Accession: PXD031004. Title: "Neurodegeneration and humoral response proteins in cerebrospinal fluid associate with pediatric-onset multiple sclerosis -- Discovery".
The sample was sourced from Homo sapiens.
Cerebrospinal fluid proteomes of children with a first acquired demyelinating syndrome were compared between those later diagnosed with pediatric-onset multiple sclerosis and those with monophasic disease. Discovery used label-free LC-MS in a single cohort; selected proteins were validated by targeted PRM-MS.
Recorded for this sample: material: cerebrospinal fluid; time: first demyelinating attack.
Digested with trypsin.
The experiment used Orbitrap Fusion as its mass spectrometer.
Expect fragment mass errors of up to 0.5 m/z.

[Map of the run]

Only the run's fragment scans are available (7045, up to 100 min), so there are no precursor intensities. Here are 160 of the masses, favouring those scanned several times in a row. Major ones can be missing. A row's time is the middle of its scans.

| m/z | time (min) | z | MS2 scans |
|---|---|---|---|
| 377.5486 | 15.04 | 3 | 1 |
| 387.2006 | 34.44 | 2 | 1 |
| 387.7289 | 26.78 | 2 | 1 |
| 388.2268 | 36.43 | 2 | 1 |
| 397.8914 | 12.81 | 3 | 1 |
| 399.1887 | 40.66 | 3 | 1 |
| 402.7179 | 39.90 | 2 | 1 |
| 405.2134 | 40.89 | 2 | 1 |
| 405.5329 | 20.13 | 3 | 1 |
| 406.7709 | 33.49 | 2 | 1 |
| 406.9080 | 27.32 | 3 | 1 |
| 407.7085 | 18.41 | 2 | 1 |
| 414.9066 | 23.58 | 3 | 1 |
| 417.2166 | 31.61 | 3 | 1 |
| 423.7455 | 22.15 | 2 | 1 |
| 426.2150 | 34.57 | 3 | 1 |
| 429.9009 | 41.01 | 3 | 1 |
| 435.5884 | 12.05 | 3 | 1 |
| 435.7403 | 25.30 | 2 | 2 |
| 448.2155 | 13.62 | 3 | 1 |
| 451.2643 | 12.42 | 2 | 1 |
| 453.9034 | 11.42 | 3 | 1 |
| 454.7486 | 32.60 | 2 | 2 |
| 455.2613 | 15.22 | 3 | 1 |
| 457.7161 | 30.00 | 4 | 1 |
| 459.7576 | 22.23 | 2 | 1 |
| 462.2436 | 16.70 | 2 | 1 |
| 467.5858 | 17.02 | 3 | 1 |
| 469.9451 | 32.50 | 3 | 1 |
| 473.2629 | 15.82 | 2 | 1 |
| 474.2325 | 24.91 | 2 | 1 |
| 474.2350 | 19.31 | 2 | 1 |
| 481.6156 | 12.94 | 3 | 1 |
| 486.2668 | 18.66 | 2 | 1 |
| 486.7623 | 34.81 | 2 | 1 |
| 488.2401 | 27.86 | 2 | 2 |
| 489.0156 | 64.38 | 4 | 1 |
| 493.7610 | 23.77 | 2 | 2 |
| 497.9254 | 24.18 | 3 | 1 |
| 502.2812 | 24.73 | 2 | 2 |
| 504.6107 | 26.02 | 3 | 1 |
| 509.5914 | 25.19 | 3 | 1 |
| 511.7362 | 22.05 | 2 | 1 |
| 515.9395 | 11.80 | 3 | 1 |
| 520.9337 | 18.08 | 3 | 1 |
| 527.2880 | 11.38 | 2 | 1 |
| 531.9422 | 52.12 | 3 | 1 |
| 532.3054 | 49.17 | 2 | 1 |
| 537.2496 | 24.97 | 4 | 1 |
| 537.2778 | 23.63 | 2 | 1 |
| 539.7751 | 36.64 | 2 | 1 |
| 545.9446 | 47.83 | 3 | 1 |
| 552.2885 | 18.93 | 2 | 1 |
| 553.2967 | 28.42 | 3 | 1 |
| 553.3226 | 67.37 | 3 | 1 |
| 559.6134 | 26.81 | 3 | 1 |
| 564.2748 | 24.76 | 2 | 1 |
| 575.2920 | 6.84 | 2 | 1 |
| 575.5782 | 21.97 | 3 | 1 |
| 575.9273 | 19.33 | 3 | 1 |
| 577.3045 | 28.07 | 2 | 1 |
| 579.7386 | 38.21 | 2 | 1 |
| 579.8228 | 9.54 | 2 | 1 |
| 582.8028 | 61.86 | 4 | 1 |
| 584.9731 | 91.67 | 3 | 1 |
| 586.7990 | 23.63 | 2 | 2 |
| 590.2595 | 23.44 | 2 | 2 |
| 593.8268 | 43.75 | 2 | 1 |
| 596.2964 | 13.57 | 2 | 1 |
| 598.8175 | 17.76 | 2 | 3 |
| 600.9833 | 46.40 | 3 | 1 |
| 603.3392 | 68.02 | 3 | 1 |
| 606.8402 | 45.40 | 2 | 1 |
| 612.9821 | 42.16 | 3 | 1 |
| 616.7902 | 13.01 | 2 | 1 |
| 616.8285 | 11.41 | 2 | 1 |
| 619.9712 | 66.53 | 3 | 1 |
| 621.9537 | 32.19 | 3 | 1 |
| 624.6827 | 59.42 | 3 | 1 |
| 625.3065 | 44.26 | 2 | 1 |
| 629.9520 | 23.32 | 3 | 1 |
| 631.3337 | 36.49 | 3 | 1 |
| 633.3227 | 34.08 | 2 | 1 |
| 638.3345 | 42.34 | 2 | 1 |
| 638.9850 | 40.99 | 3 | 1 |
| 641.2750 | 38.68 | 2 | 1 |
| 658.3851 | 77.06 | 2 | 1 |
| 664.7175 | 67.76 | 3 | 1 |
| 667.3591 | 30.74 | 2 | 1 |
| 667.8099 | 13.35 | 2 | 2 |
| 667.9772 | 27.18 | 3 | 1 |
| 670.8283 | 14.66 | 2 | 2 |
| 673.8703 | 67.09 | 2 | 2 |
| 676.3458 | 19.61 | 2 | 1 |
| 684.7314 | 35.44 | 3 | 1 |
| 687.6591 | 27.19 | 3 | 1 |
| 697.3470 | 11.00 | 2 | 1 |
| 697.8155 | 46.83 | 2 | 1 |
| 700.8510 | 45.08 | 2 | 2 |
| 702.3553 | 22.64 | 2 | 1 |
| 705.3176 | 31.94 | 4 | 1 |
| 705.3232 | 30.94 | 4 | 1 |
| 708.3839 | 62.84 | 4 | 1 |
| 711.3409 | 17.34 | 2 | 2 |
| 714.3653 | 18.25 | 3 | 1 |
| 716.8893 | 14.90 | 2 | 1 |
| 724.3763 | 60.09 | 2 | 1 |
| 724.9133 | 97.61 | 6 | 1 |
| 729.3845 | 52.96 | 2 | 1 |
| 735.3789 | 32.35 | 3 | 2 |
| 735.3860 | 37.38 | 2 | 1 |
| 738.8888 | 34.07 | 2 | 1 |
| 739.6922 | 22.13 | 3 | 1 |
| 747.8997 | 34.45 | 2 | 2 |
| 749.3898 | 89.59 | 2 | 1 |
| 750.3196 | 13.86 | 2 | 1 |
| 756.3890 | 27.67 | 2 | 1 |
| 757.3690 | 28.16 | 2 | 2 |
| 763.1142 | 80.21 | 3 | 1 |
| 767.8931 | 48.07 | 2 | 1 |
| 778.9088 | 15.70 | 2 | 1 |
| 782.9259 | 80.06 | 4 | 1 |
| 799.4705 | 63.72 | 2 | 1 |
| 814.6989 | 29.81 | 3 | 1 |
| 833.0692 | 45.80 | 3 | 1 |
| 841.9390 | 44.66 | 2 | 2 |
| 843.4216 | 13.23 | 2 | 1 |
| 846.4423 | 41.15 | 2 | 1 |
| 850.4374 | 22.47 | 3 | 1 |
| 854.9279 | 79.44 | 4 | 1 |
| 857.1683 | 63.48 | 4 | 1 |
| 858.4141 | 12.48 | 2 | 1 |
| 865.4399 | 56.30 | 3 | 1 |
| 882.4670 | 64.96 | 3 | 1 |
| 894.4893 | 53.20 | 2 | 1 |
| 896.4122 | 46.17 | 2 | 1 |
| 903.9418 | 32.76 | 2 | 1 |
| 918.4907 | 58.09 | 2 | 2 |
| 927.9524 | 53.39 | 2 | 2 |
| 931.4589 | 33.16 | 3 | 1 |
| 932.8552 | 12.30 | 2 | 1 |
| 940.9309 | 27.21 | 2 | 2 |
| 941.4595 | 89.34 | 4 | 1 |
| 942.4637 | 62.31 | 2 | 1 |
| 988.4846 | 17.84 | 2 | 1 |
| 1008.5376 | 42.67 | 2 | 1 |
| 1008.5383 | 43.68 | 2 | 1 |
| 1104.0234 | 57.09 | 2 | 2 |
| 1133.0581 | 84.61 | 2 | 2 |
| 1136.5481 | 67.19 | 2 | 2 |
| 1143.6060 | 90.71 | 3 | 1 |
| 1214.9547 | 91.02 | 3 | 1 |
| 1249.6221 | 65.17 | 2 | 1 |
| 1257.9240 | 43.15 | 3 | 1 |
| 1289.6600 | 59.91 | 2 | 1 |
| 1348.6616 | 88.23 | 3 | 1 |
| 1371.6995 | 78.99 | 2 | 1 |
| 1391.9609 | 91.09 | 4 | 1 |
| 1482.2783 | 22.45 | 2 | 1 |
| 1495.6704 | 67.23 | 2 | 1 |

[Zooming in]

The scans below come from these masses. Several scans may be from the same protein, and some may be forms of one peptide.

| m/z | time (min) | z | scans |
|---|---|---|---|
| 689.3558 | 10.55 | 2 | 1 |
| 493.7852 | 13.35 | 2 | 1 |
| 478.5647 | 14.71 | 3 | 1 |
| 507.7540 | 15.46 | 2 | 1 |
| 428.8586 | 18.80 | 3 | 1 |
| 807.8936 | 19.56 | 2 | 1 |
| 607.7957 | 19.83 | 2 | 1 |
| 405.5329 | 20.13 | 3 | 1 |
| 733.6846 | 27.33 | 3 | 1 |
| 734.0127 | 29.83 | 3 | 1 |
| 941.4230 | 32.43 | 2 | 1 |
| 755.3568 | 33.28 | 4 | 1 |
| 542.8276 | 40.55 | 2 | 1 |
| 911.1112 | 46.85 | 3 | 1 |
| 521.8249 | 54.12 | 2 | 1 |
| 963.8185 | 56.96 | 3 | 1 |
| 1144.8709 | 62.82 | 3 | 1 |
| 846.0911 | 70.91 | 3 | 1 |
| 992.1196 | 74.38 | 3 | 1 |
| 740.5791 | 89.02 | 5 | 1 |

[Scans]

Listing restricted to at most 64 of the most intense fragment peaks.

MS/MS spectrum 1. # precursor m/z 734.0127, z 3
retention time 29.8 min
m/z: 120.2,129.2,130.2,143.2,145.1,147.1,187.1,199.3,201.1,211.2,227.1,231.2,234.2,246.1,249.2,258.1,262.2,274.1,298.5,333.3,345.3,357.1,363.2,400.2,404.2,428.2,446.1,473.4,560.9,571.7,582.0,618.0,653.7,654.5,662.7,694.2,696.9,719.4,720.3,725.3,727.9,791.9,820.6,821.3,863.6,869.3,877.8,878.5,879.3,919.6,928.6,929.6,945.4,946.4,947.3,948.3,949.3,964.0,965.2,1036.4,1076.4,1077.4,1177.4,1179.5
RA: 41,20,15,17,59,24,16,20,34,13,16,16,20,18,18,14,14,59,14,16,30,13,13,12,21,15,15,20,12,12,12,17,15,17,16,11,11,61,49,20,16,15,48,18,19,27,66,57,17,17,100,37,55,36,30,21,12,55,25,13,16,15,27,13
Top candidate: SGEATDGARPQ(+0.98)ALPEPMQESK
Probability: 0.65
Also possible: SGEATDGARPQALPEPMQ(+0.98)ESK (0.25)
The site of the modification is ambiguous.
Marked peaks, assuming the first: 147.1 = y1, 234.2 = y2, 363.2 = y3, 719.4 = y6, 945.4 = y8, 473.4 = y8^2+, 791.9 = y14^2+, 820.6 = y15^2+, 877.8 = y16^2+, 928.6 = y17^2+, 964.0 = y18^2+, 145.1 = b2, 274.1 = b3, 446.1 = b5, 571.7 = b12^2+, 428.2 = b5-18, 246.1 = a3 or y4^2+, 919.6 = b18^2+ or y17-18^2+, 946.4 = y8 isotope

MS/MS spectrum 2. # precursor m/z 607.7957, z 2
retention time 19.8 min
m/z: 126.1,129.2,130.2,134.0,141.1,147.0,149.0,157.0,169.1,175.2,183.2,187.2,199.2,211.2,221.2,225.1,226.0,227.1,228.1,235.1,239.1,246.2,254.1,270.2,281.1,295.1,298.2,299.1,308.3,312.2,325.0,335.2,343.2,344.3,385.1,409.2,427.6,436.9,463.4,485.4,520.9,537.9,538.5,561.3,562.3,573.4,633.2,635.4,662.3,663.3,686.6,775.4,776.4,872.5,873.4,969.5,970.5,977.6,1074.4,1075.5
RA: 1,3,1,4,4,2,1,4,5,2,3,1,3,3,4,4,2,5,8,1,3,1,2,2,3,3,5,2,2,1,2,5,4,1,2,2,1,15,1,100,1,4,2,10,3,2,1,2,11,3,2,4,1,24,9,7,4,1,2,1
Top candidate: SSAPPITPEC(+57.02)R
Probability: 0.99
Marked peaks: 335.2 = y2, 561.3 = y4, 662.3 = y5, 775.4 = y6, 872.5 = y7, 436.9 = y7^2+, 969.5 = y8, 485.4 = y8^2+, 343.2 = b4, 157.0 = b2-18, 228.1 = b3-18, 562.3 = y4 isotope, 663.3 = y5 isotope, 776.4 = y6 isotope, 873.4 = y7 isotope, 970.5 = y8 isotope

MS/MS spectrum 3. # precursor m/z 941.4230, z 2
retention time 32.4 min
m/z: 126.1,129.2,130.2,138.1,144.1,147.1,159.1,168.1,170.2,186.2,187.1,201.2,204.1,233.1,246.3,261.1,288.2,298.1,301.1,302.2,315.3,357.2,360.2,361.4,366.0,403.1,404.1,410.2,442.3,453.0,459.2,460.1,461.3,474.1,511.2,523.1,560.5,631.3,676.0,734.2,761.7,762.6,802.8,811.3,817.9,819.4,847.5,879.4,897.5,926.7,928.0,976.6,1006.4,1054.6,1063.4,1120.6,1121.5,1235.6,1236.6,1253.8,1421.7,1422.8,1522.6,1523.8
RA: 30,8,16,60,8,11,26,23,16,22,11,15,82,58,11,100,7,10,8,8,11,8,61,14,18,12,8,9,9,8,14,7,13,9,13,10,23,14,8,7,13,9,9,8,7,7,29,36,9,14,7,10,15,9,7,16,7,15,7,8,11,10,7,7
Top candidate: unidentified

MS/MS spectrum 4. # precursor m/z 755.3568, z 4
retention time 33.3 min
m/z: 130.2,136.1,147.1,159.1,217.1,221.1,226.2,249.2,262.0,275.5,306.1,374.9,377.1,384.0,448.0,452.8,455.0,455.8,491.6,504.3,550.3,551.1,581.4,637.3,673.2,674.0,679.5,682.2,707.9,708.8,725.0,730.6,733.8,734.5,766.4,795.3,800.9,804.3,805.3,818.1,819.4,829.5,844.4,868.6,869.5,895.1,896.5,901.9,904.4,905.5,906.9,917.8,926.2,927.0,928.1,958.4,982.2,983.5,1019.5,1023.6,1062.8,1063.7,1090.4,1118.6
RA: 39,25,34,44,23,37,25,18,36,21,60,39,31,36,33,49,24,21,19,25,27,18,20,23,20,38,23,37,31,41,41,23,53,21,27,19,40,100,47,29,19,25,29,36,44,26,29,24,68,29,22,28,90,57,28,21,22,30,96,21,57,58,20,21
Top candidate: APRPQSEESWDEEDKRNYPSLELDK
Probability: 0.99
Marked peaks: 147.1 = y1, 262.0 = y2, 374.9 = y3, 504.3 = y4, 804.3 = y13^2+, 868.6 = y14^2+, 926.2 = y15^2+, 1062.8 = y17^2+, 708.8 = y17^3+, 550.3 = b5, 275.5 = b5^2+, 637.3 = b6, 895.1 = b8, 448.0 = b8^2+, 982.2 = b9, 491.6 = b9^2+, 136.1 = imm Y, 159.1 = imm W

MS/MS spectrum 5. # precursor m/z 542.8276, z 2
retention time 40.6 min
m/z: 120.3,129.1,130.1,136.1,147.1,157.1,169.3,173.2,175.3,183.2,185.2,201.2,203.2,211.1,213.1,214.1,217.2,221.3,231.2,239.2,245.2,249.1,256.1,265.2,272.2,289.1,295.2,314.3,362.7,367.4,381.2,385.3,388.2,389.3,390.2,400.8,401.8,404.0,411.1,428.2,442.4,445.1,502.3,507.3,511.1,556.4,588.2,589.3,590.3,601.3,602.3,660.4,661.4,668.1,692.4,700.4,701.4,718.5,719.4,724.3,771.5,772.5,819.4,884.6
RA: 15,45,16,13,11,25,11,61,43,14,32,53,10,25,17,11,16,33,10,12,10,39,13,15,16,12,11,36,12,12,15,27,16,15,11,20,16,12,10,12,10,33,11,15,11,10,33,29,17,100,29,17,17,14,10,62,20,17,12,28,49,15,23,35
Top candidate: SILAVGVGNVR
Probability: 0.99
Marked peaks: 175.3 = y1, 388.2 = y3, 445.1 = y4, 601.3 = y6, 700.4 = y7, 771.5 = y8, 884.6 = y9, 201.2 = b2, 314.3 = b3, 385.3 = b4, 157.1 = y1-18, 428.2 = y4-17, 183.2 = b2-18, 173.2 = a2, 602.3 = y6 isotope, 701.4 = y7 isotope, 772.5 = y8 isotope

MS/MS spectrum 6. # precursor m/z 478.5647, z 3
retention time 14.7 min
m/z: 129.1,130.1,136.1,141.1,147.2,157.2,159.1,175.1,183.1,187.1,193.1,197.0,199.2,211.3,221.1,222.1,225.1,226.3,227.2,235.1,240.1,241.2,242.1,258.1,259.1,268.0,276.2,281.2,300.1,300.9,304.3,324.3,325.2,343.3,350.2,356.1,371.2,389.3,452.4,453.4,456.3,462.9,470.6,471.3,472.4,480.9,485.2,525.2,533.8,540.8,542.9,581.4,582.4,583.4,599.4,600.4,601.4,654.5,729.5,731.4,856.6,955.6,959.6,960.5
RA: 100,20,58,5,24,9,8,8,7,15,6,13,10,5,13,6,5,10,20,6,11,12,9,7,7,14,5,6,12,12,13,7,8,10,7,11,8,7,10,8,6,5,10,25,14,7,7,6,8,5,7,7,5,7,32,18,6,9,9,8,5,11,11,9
Top candidate: YGEEPEEEPKVK
Probability: 0.99
Marked peaks: 147.2 = y1, 471.3 = y4, 600.4 = y5, 729.5 = y6, 955.6 = y8, 542.9 = y9^2+, 221.1 = b2, 350.2 = b3, 240.1 = b4^2+, 129.1 = y1-18, 583.4 = y5-17, 193.1 = a2, 136.1 = imm Y, 601.4 = y5 isotope

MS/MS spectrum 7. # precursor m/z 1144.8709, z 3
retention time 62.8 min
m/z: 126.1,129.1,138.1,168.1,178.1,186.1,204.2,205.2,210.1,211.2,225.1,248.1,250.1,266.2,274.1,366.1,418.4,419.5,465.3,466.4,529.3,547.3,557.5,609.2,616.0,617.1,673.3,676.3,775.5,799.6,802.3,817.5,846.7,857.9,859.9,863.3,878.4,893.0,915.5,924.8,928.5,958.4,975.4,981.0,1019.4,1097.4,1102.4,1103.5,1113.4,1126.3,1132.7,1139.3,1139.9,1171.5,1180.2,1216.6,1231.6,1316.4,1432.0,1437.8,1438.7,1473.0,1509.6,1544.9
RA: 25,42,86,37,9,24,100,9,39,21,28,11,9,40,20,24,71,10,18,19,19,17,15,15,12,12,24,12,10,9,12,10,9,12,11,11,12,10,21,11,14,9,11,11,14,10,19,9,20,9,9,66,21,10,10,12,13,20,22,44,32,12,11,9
Top candidate: HSGFEDELSEVLENQSSQAELKEAVEEPSSK
Probability: 0.99
Marked peaks: 418.4 = y4, 210.1 = y4^2+, 547.3 = y5, 676.3 = y6, 775.5 = y7, 975.4 = y9, 1216.6 = y11, 609.2 = y11^2+, 1544.9 = y14, 859.9 = y16^2+, 981.0 = y18^2+, 1102.4 = y20^2+, 1316.4 = y24^2+, 1437.8 = y26^2+, 225.1 = b2, 673.3 = b6, 802.3 = b7, 915.5 = b8, 616.0 = b11^2+, 857.9 = b15^2+, 863.3 = b23^3+, 129.1 = y1-18, 529.3 = y5-18, 1139.3 = parent-18^3+, 419.5 = y4 isotope

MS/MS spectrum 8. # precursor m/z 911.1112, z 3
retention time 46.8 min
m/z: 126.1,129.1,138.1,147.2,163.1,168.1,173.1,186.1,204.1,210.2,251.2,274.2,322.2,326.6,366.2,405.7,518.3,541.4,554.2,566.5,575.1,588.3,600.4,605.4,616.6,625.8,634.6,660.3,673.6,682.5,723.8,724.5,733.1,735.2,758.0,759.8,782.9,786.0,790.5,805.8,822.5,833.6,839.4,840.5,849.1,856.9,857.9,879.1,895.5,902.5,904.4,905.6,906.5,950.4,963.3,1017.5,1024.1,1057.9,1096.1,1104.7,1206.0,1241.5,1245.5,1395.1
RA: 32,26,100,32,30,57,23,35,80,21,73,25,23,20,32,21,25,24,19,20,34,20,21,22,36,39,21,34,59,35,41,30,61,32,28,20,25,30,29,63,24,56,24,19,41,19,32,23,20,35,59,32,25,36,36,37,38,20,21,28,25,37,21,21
Top candidate: IHATDRDPQDTLTYSLAEEETLGR
Probability: 0.99
Marked peaks: 173.1 = y3^2+, 833.6 = y7, 904.4 = y8, 1017.5 = y9, 1104.7 = y10, 634.6 = y11^2+, 1206.0 = y21^2+, 1241.5 = y22^2+, 251.2 = b2, 126.1 = b2^2+, 322.2 = b3, 625.8 = b11^2+, 682.5 = b12^2+, 733.1 = b13^2+, 857.9 = b15^2+, 950.4 = b17^2+, 782.9 = y14-18^2+, 575.1 = y5 or b10^2+, 849.1 = b15-18^2+ or y15^2+, 905.6 = y8 isotope

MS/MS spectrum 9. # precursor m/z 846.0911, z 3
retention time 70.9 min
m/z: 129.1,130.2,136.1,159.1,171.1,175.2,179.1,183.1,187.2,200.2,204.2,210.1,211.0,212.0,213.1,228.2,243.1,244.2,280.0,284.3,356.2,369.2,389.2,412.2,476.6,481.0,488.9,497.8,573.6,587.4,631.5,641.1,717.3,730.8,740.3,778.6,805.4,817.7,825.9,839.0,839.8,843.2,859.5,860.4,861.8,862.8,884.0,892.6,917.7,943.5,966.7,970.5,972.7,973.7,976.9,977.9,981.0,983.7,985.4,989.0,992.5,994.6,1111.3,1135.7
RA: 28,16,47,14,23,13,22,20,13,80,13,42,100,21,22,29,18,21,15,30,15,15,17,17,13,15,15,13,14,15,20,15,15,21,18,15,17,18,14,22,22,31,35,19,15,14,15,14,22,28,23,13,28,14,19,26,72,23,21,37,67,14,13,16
Top candidate: NIPTVNENLENYYLEVNQLEK
Probability: 0.90
Marked peaks: 389.2 = y3, 631.5 = y5, 859.5 = y7, 972.7 = y8, 1135.7 = y9, 228.2 = b2, 129.1 = y1-18, 210.1 = b2-18, 200.2 = a2, 136.1 = imm Y, 860.4 = y7 isotope, 973.7 = y8 isotope

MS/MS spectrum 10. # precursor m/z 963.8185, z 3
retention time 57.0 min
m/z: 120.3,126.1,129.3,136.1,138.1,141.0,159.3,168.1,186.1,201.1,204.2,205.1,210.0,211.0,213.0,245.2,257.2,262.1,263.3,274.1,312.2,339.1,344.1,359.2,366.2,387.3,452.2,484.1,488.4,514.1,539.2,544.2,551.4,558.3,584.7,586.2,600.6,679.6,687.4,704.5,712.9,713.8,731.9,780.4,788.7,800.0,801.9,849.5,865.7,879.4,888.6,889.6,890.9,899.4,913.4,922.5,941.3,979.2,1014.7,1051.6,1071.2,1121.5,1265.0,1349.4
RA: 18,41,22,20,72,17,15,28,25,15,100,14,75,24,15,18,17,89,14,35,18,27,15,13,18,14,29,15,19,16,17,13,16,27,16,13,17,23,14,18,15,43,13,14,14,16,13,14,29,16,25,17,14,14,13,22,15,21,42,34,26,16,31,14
Top candidate: FNVGTDDIAIEESNAIINDGKYHVVR
Probability: 0.90
Marked peaks: 274.1 = y2, 138.1 = y2^2+, 922.5 = y16^2+, 979.2 = y17^2+, 1014.7 = y18^2+, 1071.2 = y19^2+, 1265.0 = y23^2+, 262.1 = b2, 257.2 = y2-17, 245.2 = b2-17, 344.1 = b3-17, 687.4 = b13-18^2+, 1349.4 = b25-18^2+, 136.1 = imm Y

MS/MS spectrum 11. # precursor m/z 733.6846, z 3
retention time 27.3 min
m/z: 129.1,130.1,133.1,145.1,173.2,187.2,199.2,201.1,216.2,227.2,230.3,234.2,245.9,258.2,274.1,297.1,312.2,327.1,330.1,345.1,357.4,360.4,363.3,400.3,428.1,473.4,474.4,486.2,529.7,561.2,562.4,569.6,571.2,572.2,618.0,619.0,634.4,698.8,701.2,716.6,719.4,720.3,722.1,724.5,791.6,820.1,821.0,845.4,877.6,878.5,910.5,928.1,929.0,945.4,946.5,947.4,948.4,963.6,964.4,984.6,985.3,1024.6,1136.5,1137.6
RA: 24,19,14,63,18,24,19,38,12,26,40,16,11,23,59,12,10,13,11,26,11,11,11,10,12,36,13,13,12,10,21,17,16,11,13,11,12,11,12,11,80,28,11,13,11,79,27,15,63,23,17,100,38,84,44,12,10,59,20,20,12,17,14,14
Top candidate: SGEATDGARPQALPEPMQESK
Probability: 0.99
Marked peaks: 234.2 = y2, 363.3 = y3, 719.4 = y6, 360.4 = y6^2+, 945.4 = y8, 473.4 = y8^2+, 529.7 = y9^2+, 791.6 = y14^2+, 820.1 = y15^2+, 877.6 = y16^2+, 928.1 = y17^2+, 963.6 = y18^2+, 145.1 = b2, 274.1 = b3, 345.1 = b4, 561.2 = b6, 845.4 = b9, 571.2 = b12^2+, 129.1 = y1-18, 216.2 = y2-18, 327.1 = b4-18, 428.1 = b5-18, 562.4 = b12-18^2+, 720.3 = y6 isotope, 946.5 = y8 isotope

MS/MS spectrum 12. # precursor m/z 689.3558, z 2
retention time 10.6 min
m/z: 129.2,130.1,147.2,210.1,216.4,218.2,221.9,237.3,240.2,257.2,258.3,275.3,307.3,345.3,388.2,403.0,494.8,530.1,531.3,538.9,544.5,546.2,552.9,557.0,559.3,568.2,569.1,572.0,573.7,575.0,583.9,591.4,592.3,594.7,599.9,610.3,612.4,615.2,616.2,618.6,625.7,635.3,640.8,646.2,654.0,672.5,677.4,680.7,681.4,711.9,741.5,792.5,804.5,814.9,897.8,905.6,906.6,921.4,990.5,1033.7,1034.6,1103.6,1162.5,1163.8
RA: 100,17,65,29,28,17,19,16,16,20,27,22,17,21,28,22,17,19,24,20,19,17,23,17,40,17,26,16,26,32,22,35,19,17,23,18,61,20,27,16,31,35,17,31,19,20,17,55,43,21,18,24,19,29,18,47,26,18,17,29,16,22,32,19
Top candidate: SKEKLDC(+57.02)ELQK
Probability: 0.99
Marked peaks: 147.2 = y1, 275.3 = y2, 388.2 = y3, 677.4 = y5, 792.5 = y6, 905.6 = y7, 1033.7 = y8, 1162.5 = y9, 646.2 = y10^2+, 216.4 = b2, 345.3 = b3, 990.5 = b8, 1103.6 = b9, 129.2 = y1-18, 257.2 = y2-18, 258.3 = y2-17, 680.7 = parent-18^2+, 906.6 = y7 isotope, 1034.6 = y8 isotope

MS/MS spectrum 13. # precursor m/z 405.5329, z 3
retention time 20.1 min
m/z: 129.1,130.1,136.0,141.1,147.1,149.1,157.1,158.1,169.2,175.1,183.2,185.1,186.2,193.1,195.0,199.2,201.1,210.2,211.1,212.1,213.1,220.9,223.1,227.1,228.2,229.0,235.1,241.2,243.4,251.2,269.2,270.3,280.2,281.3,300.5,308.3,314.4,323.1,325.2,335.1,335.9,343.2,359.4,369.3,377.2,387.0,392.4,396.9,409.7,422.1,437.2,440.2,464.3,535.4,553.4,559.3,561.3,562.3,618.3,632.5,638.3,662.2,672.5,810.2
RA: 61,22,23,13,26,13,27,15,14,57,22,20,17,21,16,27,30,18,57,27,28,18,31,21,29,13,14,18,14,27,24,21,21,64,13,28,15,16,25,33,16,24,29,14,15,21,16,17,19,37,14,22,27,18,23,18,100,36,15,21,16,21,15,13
The same neutral mass as scan 2, in a different charge state and at about the same time. The peaks in common include that scan's b4, y2, y4 and y7^2+.
Top candidate: SSAPPITPEC(+57.02)R
Probability: 0.99
Marked peaks: 335.1 = y2, 464.3 = y3, 561.3 = y4, 281.3 = y4^2+, 437.2 = y7^2+, 343.2 = b4, 440.2 = b5, 220.9 = b5^2+, 228.2 = b3-18, 147.1 = a2, 157.1 = b2-18 or y1-18, 175.1 = b2 or y1, 562.3 = y4 isotope

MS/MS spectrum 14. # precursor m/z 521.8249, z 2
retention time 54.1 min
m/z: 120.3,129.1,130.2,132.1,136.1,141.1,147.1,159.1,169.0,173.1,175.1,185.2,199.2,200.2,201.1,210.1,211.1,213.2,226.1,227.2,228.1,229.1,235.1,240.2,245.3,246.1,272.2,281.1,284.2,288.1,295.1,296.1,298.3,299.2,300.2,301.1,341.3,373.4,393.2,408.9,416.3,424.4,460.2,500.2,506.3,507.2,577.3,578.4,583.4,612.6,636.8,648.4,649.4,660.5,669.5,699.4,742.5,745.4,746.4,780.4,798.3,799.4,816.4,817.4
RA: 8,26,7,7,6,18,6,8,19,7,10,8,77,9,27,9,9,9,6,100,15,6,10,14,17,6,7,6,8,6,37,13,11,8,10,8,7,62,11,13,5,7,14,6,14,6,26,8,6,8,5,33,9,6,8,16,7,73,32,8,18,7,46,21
Top candidate: LLAPAALAFR
Probability: 0.98
Marked peaks: 175.1 = y1, 393.2 = y3, 506.3 = y4, 577.3 = y5, 648.4 = y6, 745.4 = y7, 373.4 = y7^2+, 816.4 = y8, 408.9 = y8^2+, 227.2 = b2, 298.3 = b3, 199.2 = a2, 507.2 = y4 isotope, 578.4 = y5 isotope, 649.4 = y6 isotope, 746.4 = y7 isotope, 817.4 = y8 isotope

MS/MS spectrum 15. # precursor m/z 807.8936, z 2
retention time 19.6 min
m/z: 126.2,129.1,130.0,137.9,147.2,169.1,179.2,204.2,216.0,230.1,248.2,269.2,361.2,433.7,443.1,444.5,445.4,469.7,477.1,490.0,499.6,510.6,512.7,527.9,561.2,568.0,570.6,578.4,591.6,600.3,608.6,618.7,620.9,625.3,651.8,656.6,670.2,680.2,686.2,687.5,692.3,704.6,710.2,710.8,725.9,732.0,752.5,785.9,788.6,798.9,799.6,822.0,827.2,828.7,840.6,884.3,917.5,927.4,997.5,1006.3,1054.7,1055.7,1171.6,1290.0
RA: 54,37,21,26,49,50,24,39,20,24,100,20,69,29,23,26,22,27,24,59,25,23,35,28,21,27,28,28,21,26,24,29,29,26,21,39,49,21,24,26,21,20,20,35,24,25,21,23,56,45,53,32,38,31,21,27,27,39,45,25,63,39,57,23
Top candidate: M(+15.99)VGNVTGAQAYASTTK
Probability: 0.90
Marked peaks: 147.2 = y1, 248.2 = y2, 670.2 = y6, 997.5 = y10, 499.6 = y10^2+, 656.6 = y13^2+, 129.1 = y1-18, 600.3 = b6-18, 927.4 = b10-18, 917.5 = a10, 230.1 = y2-18 or b2-17, 798.9 = parent-18^2+

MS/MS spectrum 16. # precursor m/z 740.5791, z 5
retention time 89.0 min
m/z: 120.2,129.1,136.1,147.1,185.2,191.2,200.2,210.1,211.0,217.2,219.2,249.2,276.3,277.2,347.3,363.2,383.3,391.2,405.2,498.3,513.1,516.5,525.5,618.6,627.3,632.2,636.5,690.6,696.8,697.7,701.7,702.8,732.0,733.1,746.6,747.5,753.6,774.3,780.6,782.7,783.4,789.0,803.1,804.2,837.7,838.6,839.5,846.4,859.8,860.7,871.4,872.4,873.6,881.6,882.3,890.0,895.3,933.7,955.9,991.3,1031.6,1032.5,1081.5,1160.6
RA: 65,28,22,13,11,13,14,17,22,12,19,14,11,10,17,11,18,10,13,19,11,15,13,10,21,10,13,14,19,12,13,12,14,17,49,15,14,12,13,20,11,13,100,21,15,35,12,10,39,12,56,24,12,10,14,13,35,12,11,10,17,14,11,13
Top candidate: FKDLGEENFKALVLIAFAQYLQQ(+0.98)C(+57.02)PFEDHVK
Probability: 0.65
Also possible: FKDLGEENFKALVLIAFAQYLQ(+0.98)QC(+57.02)PFEDHVK (0.15); FKDLGEENFKALVLIAFAQYLQQC(+57.02)PFEDHVK at M+1 (0.05); FKDLGEENFKALVLIAFAQ(+0.98)YLQQC(+57.02)PFEDHVK (0.05)
Marked peaks, assuming the first: 147.1 = y1, 383.3 = y3, 498.3 = y4, 627.3 = y5, 774.3 = y6, 871.4 = y7, 1031.6 = y8, 516.5 = y8^2+, 1160.6 = y9, 955.9 = y15^2+, 276.3 = b2, 391.2 = b3, 746.6 = b13^2+, 803.1 = b14^2+, 859.8 = b15^2+, 895.3 = b16^2+, 129.1 = y1-18, 363.2 = a3, 120.2 = imm F, 136.1 = imm Y, 872.4 = y7 isotope, 1032.5 = y8 isotope

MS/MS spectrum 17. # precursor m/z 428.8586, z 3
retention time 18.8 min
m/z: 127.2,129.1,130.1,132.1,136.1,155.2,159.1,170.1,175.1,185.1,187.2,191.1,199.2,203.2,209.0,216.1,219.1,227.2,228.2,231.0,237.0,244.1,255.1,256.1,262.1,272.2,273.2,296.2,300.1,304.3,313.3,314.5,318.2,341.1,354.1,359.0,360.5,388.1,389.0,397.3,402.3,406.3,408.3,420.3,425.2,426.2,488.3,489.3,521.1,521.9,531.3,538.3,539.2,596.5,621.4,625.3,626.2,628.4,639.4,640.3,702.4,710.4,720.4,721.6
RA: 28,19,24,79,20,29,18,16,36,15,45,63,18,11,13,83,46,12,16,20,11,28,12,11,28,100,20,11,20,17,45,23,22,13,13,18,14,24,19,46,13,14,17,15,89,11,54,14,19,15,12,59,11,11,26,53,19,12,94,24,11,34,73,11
Top candidate: GWDDSVHSEPR
Probability: 0.99
Marked peaks: 175.1 = y1, 272.2 = y2, 488.3 = y4, 625.3 = y5, 313.3 = y5^2+, 406.3 = y7^2+, 244.1 = b2, 255.1 = y2-17, 341.1 = b3-18, 216.1 = a2, 159.1 = imm W, 489.3 = y4 isotope, 626.2 = y5 isotope

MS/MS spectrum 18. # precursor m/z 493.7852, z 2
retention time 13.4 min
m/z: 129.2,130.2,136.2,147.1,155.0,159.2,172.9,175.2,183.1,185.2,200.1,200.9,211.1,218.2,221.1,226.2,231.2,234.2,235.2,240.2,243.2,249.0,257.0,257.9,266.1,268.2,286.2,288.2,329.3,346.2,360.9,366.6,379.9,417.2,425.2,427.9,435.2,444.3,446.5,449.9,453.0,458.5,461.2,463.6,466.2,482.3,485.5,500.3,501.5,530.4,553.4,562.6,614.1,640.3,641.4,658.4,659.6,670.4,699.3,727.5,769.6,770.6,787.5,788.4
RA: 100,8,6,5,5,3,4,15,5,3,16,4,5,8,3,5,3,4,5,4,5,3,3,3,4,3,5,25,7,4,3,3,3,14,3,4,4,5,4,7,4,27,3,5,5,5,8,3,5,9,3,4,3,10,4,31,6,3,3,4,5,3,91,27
Top candidate: AKEQLEIR
Probability: 0.98
Marked peaks: 175.2 = y1, 288.2 = y2, 417.2 = y3, 530.4 = y4, 658.4 = y5, 787.5 = y6, 458.5 = y7^2+, 200.1 = b2, 329.3 = b3, 699.3 = b6, 183.1 = b2-17, 553.4 = b5-17, 659.6 = y5 isotope, 788.4 = y6 isotope

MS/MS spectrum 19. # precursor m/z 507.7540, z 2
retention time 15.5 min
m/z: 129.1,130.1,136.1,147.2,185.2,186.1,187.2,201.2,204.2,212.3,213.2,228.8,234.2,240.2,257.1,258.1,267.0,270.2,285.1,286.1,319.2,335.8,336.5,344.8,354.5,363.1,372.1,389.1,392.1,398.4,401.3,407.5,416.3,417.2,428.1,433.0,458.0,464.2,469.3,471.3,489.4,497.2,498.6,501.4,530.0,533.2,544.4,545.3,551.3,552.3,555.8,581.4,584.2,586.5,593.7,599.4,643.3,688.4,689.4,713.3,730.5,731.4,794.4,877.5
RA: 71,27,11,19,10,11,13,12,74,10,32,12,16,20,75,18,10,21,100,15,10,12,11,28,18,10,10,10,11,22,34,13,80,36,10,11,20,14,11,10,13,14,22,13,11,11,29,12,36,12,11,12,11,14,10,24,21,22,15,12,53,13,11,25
Top candidate: HFSVGAPDGK
Probability: 0.99
Marked peaks: 147.2 = y1, 204.2 = y2, 319.2 = y3, 416.3 = y4, 544.4 = y6, 643.3 = y7, 730.5 = y8, 877.5 = y9, 285.1 = b2, 372.1 = b3, 471.3 = b4, 599.4 = b6, 129.1 = y1-18, 187.2 = y2-17, 581.4 = b6-18, 257.1 = a2, 545.3 = y6 isotope, 731.4 = y8 isotope

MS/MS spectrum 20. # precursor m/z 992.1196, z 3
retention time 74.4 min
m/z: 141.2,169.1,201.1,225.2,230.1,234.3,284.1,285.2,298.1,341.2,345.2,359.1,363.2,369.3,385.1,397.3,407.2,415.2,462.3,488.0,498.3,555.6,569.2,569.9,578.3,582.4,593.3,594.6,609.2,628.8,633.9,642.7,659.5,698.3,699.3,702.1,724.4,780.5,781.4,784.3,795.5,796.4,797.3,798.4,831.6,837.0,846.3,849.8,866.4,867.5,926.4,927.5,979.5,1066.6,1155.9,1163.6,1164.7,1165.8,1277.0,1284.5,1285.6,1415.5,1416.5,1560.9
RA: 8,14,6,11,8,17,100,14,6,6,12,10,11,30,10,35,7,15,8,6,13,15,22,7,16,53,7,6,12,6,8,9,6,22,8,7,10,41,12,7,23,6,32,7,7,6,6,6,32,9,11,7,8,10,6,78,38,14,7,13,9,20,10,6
Top candidate: SHC(+57.02)IAEVENDEMPADLPSLAADFVESK
Probability: 0.99
Marked peaks: 234.3 = y2, 363.2 = y3, 462.3 = y4, 609.2 = y5, 724.4 = y6, 795.5 = y7, 866.4 = y8, 979.5 = y9, 1066.6 = y10, 1163.6 = y11, 582.4 = y11^2+, 780.5 = y15^2+, 225.2 = b2, 385.1 = b3, 498.3 = b4, 569.2 = b5, 698.3 = b6, 797.3 = b7, 926.4 = b8, 578.3 = b10^2+, 1284.5 = b11, 642.7 = b11^2+, 1415.5 = b12, 849.8 = b15^2+, 345.2 = y3-18, 837.0 = y16-18^2+, 699.3 = b6 isotope, 796.4 = y7 isotope, 798.4 = b7 isotope, 867.5 = y8 isotope, 927.5 = b8 isotope, 1164.7 = y11 isotope, 1285.6 = b11 isotope, 1416.5 = b12 isotope

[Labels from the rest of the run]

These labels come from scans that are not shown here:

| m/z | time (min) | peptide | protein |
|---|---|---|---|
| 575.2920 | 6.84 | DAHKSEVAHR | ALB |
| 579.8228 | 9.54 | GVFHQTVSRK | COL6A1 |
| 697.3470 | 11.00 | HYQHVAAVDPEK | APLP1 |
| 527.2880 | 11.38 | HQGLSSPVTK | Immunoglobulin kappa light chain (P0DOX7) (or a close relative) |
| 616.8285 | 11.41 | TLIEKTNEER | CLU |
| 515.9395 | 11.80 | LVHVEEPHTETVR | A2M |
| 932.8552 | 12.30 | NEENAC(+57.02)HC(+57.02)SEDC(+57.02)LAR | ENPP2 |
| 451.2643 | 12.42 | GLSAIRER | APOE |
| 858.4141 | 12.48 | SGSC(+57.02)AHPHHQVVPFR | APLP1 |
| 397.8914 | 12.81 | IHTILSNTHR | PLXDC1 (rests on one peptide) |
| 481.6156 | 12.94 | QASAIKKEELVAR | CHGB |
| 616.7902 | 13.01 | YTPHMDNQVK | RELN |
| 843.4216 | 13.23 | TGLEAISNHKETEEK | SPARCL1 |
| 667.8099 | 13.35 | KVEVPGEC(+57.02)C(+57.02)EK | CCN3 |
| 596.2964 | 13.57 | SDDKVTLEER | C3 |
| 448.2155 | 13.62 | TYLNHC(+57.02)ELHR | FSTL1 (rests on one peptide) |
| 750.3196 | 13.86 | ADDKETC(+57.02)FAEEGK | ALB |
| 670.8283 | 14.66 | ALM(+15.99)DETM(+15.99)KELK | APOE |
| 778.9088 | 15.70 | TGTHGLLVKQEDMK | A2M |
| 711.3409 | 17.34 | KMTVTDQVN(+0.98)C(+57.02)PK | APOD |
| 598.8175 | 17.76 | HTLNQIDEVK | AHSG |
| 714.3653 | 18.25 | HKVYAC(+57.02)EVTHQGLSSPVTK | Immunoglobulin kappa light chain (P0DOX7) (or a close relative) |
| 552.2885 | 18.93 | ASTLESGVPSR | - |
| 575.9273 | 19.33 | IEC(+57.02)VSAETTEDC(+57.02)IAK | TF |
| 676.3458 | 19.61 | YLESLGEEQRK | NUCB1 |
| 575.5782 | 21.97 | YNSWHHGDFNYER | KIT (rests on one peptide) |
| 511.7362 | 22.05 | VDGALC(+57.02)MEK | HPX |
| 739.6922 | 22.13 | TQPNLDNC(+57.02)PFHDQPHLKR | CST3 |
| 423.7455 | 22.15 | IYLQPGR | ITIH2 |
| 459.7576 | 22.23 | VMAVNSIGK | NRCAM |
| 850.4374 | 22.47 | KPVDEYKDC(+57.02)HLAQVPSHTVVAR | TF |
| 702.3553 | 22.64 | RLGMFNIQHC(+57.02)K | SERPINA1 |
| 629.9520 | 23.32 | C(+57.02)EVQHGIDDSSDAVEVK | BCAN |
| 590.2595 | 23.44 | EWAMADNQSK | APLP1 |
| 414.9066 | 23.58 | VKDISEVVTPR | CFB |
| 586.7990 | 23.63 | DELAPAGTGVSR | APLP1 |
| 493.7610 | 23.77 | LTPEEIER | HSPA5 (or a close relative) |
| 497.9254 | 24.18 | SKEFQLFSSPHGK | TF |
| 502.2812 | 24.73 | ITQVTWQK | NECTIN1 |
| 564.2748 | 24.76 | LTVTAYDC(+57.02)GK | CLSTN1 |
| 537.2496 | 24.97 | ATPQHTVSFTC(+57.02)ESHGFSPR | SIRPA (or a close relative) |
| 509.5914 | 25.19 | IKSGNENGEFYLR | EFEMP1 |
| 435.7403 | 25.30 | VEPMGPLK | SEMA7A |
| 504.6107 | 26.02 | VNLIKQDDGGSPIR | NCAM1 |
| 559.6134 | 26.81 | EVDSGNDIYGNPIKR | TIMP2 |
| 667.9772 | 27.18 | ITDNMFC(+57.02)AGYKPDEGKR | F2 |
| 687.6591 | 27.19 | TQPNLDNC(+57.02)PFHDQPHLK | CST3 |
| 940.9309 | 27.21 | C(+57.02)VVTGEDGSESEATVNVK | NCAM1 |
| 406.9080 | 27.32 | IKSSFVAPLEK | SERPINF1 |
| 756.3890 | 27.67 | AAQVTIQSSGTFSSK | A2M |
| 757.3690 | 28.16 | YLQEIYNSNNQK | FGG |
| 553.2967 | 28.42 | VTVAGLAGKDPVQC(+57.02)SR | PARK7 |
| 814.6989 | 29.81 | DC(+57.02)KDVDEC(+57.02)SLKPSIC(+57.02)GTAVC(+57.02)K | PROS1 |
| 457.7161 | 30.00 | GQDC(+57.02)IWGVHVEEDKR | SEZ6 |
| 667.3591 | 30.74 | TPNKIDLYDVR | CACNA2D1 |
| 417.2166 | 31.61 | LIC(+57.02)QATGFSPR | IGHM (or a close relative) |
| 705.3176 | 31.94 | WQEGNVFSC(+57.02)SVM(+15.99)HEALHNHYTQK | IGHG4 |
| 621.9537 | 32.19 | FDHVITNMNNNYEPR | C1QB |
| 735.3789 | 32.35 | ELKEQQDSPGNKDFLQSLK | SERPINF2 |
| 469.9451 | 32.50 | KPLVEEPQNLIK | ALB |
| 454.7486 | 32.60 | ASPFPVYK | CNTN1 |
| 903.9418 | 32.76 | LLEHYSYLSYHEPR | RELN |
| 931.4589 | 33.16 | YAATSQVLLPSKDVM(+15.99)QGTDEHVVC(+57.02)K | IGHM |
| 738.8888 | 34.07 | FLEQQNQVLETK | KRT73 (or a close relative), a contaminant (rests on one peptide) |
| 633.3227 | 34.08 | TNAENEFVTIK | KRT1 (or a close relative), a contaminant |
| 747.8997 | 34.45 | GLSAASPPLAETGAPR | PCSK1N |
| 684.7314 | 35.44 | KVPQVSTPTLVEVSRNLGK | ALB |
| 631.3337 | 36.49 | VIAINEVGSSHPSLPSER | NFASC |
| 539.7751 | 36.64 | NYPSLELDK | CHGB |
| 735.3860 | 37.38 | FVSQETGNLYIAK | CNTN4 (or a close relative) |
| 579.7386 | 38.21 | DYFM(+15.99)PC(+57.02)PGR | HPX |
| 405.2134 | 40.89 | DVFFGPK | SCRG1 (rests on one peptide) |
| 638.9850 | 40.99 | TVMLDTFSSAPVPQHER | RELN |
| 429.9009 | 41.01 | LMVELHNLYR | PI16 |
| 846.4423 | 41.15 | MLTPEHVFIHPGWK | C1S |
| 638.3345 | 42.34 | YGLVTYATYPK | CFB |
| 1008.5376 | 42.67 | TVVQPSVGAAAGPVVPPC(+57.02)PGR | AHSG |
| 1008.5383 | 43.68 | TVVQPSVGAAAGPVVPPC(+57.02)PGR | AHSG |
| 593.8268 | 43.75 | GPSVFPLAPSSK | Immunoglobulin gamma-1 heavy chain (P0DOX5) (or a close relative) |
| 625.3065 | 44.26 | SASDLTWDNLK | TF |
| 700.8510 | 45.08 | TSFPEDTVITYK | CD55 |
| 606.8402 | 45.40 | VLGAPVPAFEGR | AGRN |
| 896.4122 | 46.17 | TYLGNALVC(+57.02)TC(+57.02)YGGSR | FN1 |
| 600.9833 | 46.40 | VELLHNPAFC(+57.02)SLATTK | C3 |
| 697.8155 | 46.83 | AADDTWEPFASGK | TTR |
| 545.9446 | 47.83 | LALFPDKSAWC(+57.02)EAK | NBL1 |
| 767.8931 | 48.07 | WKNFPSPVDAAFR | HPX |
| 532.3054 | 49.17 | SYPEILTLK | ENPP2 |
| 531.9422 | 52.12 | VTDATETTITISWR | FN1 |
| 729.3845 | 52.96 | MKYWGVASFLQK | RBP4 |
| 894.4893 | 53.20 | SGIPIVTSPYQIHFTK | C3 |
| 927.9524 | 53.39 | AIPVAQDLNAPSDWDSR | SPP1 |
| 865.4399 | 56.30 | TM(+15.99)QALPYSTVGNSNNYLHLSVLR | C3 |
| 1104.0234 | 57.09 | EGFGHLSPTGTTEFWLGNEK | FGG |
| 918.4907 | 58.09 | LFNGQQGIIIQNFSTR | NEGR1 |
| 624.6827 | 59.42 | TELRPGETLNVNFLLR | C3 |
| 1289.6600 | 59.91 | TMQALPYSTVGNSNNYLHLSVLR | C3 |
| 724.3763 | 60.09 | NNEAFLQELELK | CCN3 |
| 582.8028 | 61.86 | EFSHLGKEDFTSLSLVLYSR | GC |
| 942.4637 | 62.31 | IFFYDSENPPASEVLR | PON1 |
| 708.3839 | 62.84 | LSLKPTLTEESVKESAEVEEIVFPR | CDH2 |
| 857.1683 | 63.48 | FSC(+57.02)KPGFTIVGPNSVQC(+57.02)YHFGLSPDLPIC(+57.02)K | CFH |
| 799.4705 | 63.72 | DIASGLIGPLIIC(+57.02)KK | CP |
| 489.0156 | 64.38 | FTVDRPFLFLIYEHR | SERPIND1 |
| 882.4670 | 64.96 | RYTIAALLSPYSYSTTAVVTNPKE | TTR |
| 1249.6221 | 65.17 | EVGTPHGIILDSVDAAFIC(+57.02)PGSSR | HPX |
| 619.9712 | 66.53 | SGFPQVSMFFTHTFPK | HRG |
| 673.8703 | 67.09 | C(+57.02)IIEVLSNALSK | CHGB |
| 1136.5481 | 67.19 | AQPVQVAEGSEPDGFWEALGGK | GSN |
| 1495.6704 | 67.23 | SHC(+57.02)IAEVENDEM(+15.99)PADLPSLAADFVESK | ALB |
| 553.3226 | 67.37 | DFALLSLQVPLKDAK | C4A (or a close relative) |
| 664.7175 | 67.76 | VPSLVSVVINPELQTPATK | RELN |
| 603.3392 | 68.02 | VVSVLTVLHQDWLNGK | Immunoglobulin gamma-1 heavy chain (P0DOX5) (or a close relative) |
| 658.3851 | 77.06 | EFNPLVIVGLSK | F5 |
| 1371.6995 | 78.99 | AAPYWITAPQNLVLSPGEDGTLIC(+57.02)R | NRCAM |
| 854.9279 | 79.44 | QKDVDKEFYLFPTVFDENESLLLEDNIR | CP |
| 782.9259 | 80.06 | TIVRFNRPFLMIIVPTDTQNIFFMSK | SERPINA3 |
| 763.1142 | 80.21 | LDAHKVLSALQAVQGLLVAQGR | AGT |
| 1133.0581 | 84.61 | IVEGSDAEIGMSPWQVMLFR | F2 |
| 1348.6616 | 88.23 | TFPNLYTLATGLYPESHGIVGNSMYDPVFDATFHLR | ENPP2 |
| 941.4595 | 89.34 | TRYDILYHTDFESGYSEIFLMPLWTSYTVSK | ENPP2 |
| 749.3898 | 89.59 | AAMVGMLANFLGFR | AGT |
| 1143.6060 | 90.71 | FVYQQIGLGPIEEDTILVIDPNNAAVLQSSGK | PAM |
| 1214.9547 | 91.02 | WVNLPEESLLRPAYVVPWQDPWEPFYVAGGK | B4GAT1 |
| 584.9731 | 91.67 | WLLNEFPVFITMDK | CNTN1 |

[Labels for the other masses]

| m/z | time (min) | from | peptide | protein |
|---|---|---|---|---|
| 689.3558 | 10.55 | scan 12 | SKEKLDC(+57.02)ELQK | CLSTN1 |
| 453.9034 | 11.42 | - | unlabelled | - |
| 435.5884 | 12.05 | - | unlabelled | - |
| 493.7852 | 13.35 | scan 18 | AKEQLEIR | APLP2 |
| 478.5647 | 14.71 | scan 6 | YGEEPEEEPKVK | ADGRB2 |
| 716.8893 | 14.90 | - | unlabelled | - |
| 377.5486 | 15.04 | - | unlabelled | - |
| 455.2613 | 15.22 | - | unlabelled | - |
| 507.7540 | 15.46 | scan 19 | HFSVGAPDGK | FAT2 |
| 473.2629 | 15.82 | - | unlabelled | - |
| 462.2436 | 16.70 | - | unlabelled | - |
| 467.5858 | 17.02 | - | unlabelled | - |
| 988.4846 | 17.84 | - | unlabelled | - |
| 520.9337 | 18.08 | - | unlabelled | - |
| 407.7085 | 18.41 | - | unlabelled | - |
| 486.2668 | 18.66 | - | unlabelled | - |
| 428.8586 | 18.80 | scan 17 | GWDDSVHSEPR | MEGF8 |
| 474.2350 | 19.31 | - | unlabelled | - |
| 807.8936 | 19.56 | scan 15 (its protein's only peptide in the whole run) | M(+15.99)VGNVTGAQAYASTTK | Putative dispanin subfamily A member 2d (C9JQL5) (rests on one peptide) |
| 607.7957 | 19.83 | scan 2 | SSAPPITPEC(+57.02)R | CHGB |
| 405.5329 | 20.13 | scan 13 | SSAPPITPEC(+57.02)R | CHGB |
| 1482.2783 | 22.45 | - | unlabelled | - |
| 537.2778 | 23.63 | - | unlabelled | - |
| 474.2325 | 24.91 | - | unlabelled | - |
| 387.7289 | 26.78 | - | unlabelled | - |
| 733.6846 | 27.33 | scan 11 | SGEATDGARPQALPEPMQESK | CHGA |
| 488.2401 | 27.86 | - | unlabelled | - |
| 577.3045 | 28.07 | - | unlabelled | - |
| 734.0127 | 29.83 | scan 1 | SGEATDGARPQ(+0.98)ALPEPMQESK (site uncertain) | CHGA |
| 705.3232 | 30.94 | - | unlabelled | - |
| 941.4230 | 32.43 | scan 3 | unlabelled | - |
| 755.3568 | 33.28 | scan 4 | APRPQSEESWDEEDKRNYPSLELDK | CHGB |
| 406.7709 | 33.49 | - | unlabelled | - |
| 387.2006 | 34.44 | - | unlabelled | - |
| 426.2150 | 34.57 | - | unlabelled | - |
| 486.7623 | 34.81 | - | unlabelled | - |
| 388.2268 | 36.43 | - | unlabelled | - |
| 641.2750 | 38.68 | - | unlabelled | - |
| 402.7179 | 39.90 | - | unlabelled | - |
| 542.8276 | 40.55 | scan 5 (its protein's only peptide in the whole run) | SILAVGVGNVR | TMEM132C (rests on one peptide) |
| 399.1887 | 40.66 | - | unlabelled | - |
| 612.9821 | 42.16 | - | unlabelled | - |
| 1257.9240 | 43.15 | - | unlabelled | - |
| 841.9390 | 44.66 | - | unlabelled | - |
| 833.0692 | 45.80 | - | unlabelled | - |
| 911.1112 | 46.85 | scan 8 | IHATDRDPQDTLTYSLAEEETLGR | FAT2 |
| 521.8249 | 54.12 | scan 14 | LLAPAALAFR | ADGRB2 |
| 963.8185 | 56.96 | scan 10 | FNVGTDDIAIEESNAIINDGKYHVVR | NRXN1 |
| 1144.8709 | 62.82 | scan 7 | HSGFEDELSEVLENQSSQAELKEAVEEPSSK | CHGA |
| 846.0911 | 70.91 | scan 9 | NIPTVNENLENYYLEVNQLEK | LUM |
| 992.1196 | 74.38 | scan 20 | SHC(+57.02)IAEVENDEMPADLPSLAADFVESK | ALB |
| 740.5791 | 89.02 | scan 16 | FKDLGEENFKALVLIAFAQYLQQ(+0.98)C(+57.02)PFEDHVK (modification uncertain) | ALB |
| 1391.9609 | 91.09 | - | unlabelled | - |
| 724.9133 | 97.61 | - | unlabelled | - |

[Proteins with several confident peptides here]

- Scans 1, 7 and 11: 2 peptides of Chromogranin-A (CHGA, P10645). These scans cover residues 97-127 and 142-162 of its 457 residues.
- Scans 2, 4 and 13: 2 peptides of Secretogranin-1 (CHGB, P05060). These scans cover residues 48-58 and 372-396 of its 677 residues.
- Scans 6 and 14: 2 peptides of Adhesion G protein-coupled receptor B2 (ADGRB2, O60241). These scans cover residues 172-181 and 279-290 of its 1585 residues.
- Scans 8 and 19: 2 peptides of Protocadherin Fat 2 (FAT2, Q9NYQ8). These scans cover residues 3553-3586 of its 4349 residues.
- Scans 16 and 20: 2 peptides of Albumin (ALB, P02768). These scans cover residues 35-65 and 311-337 of its 609 residues.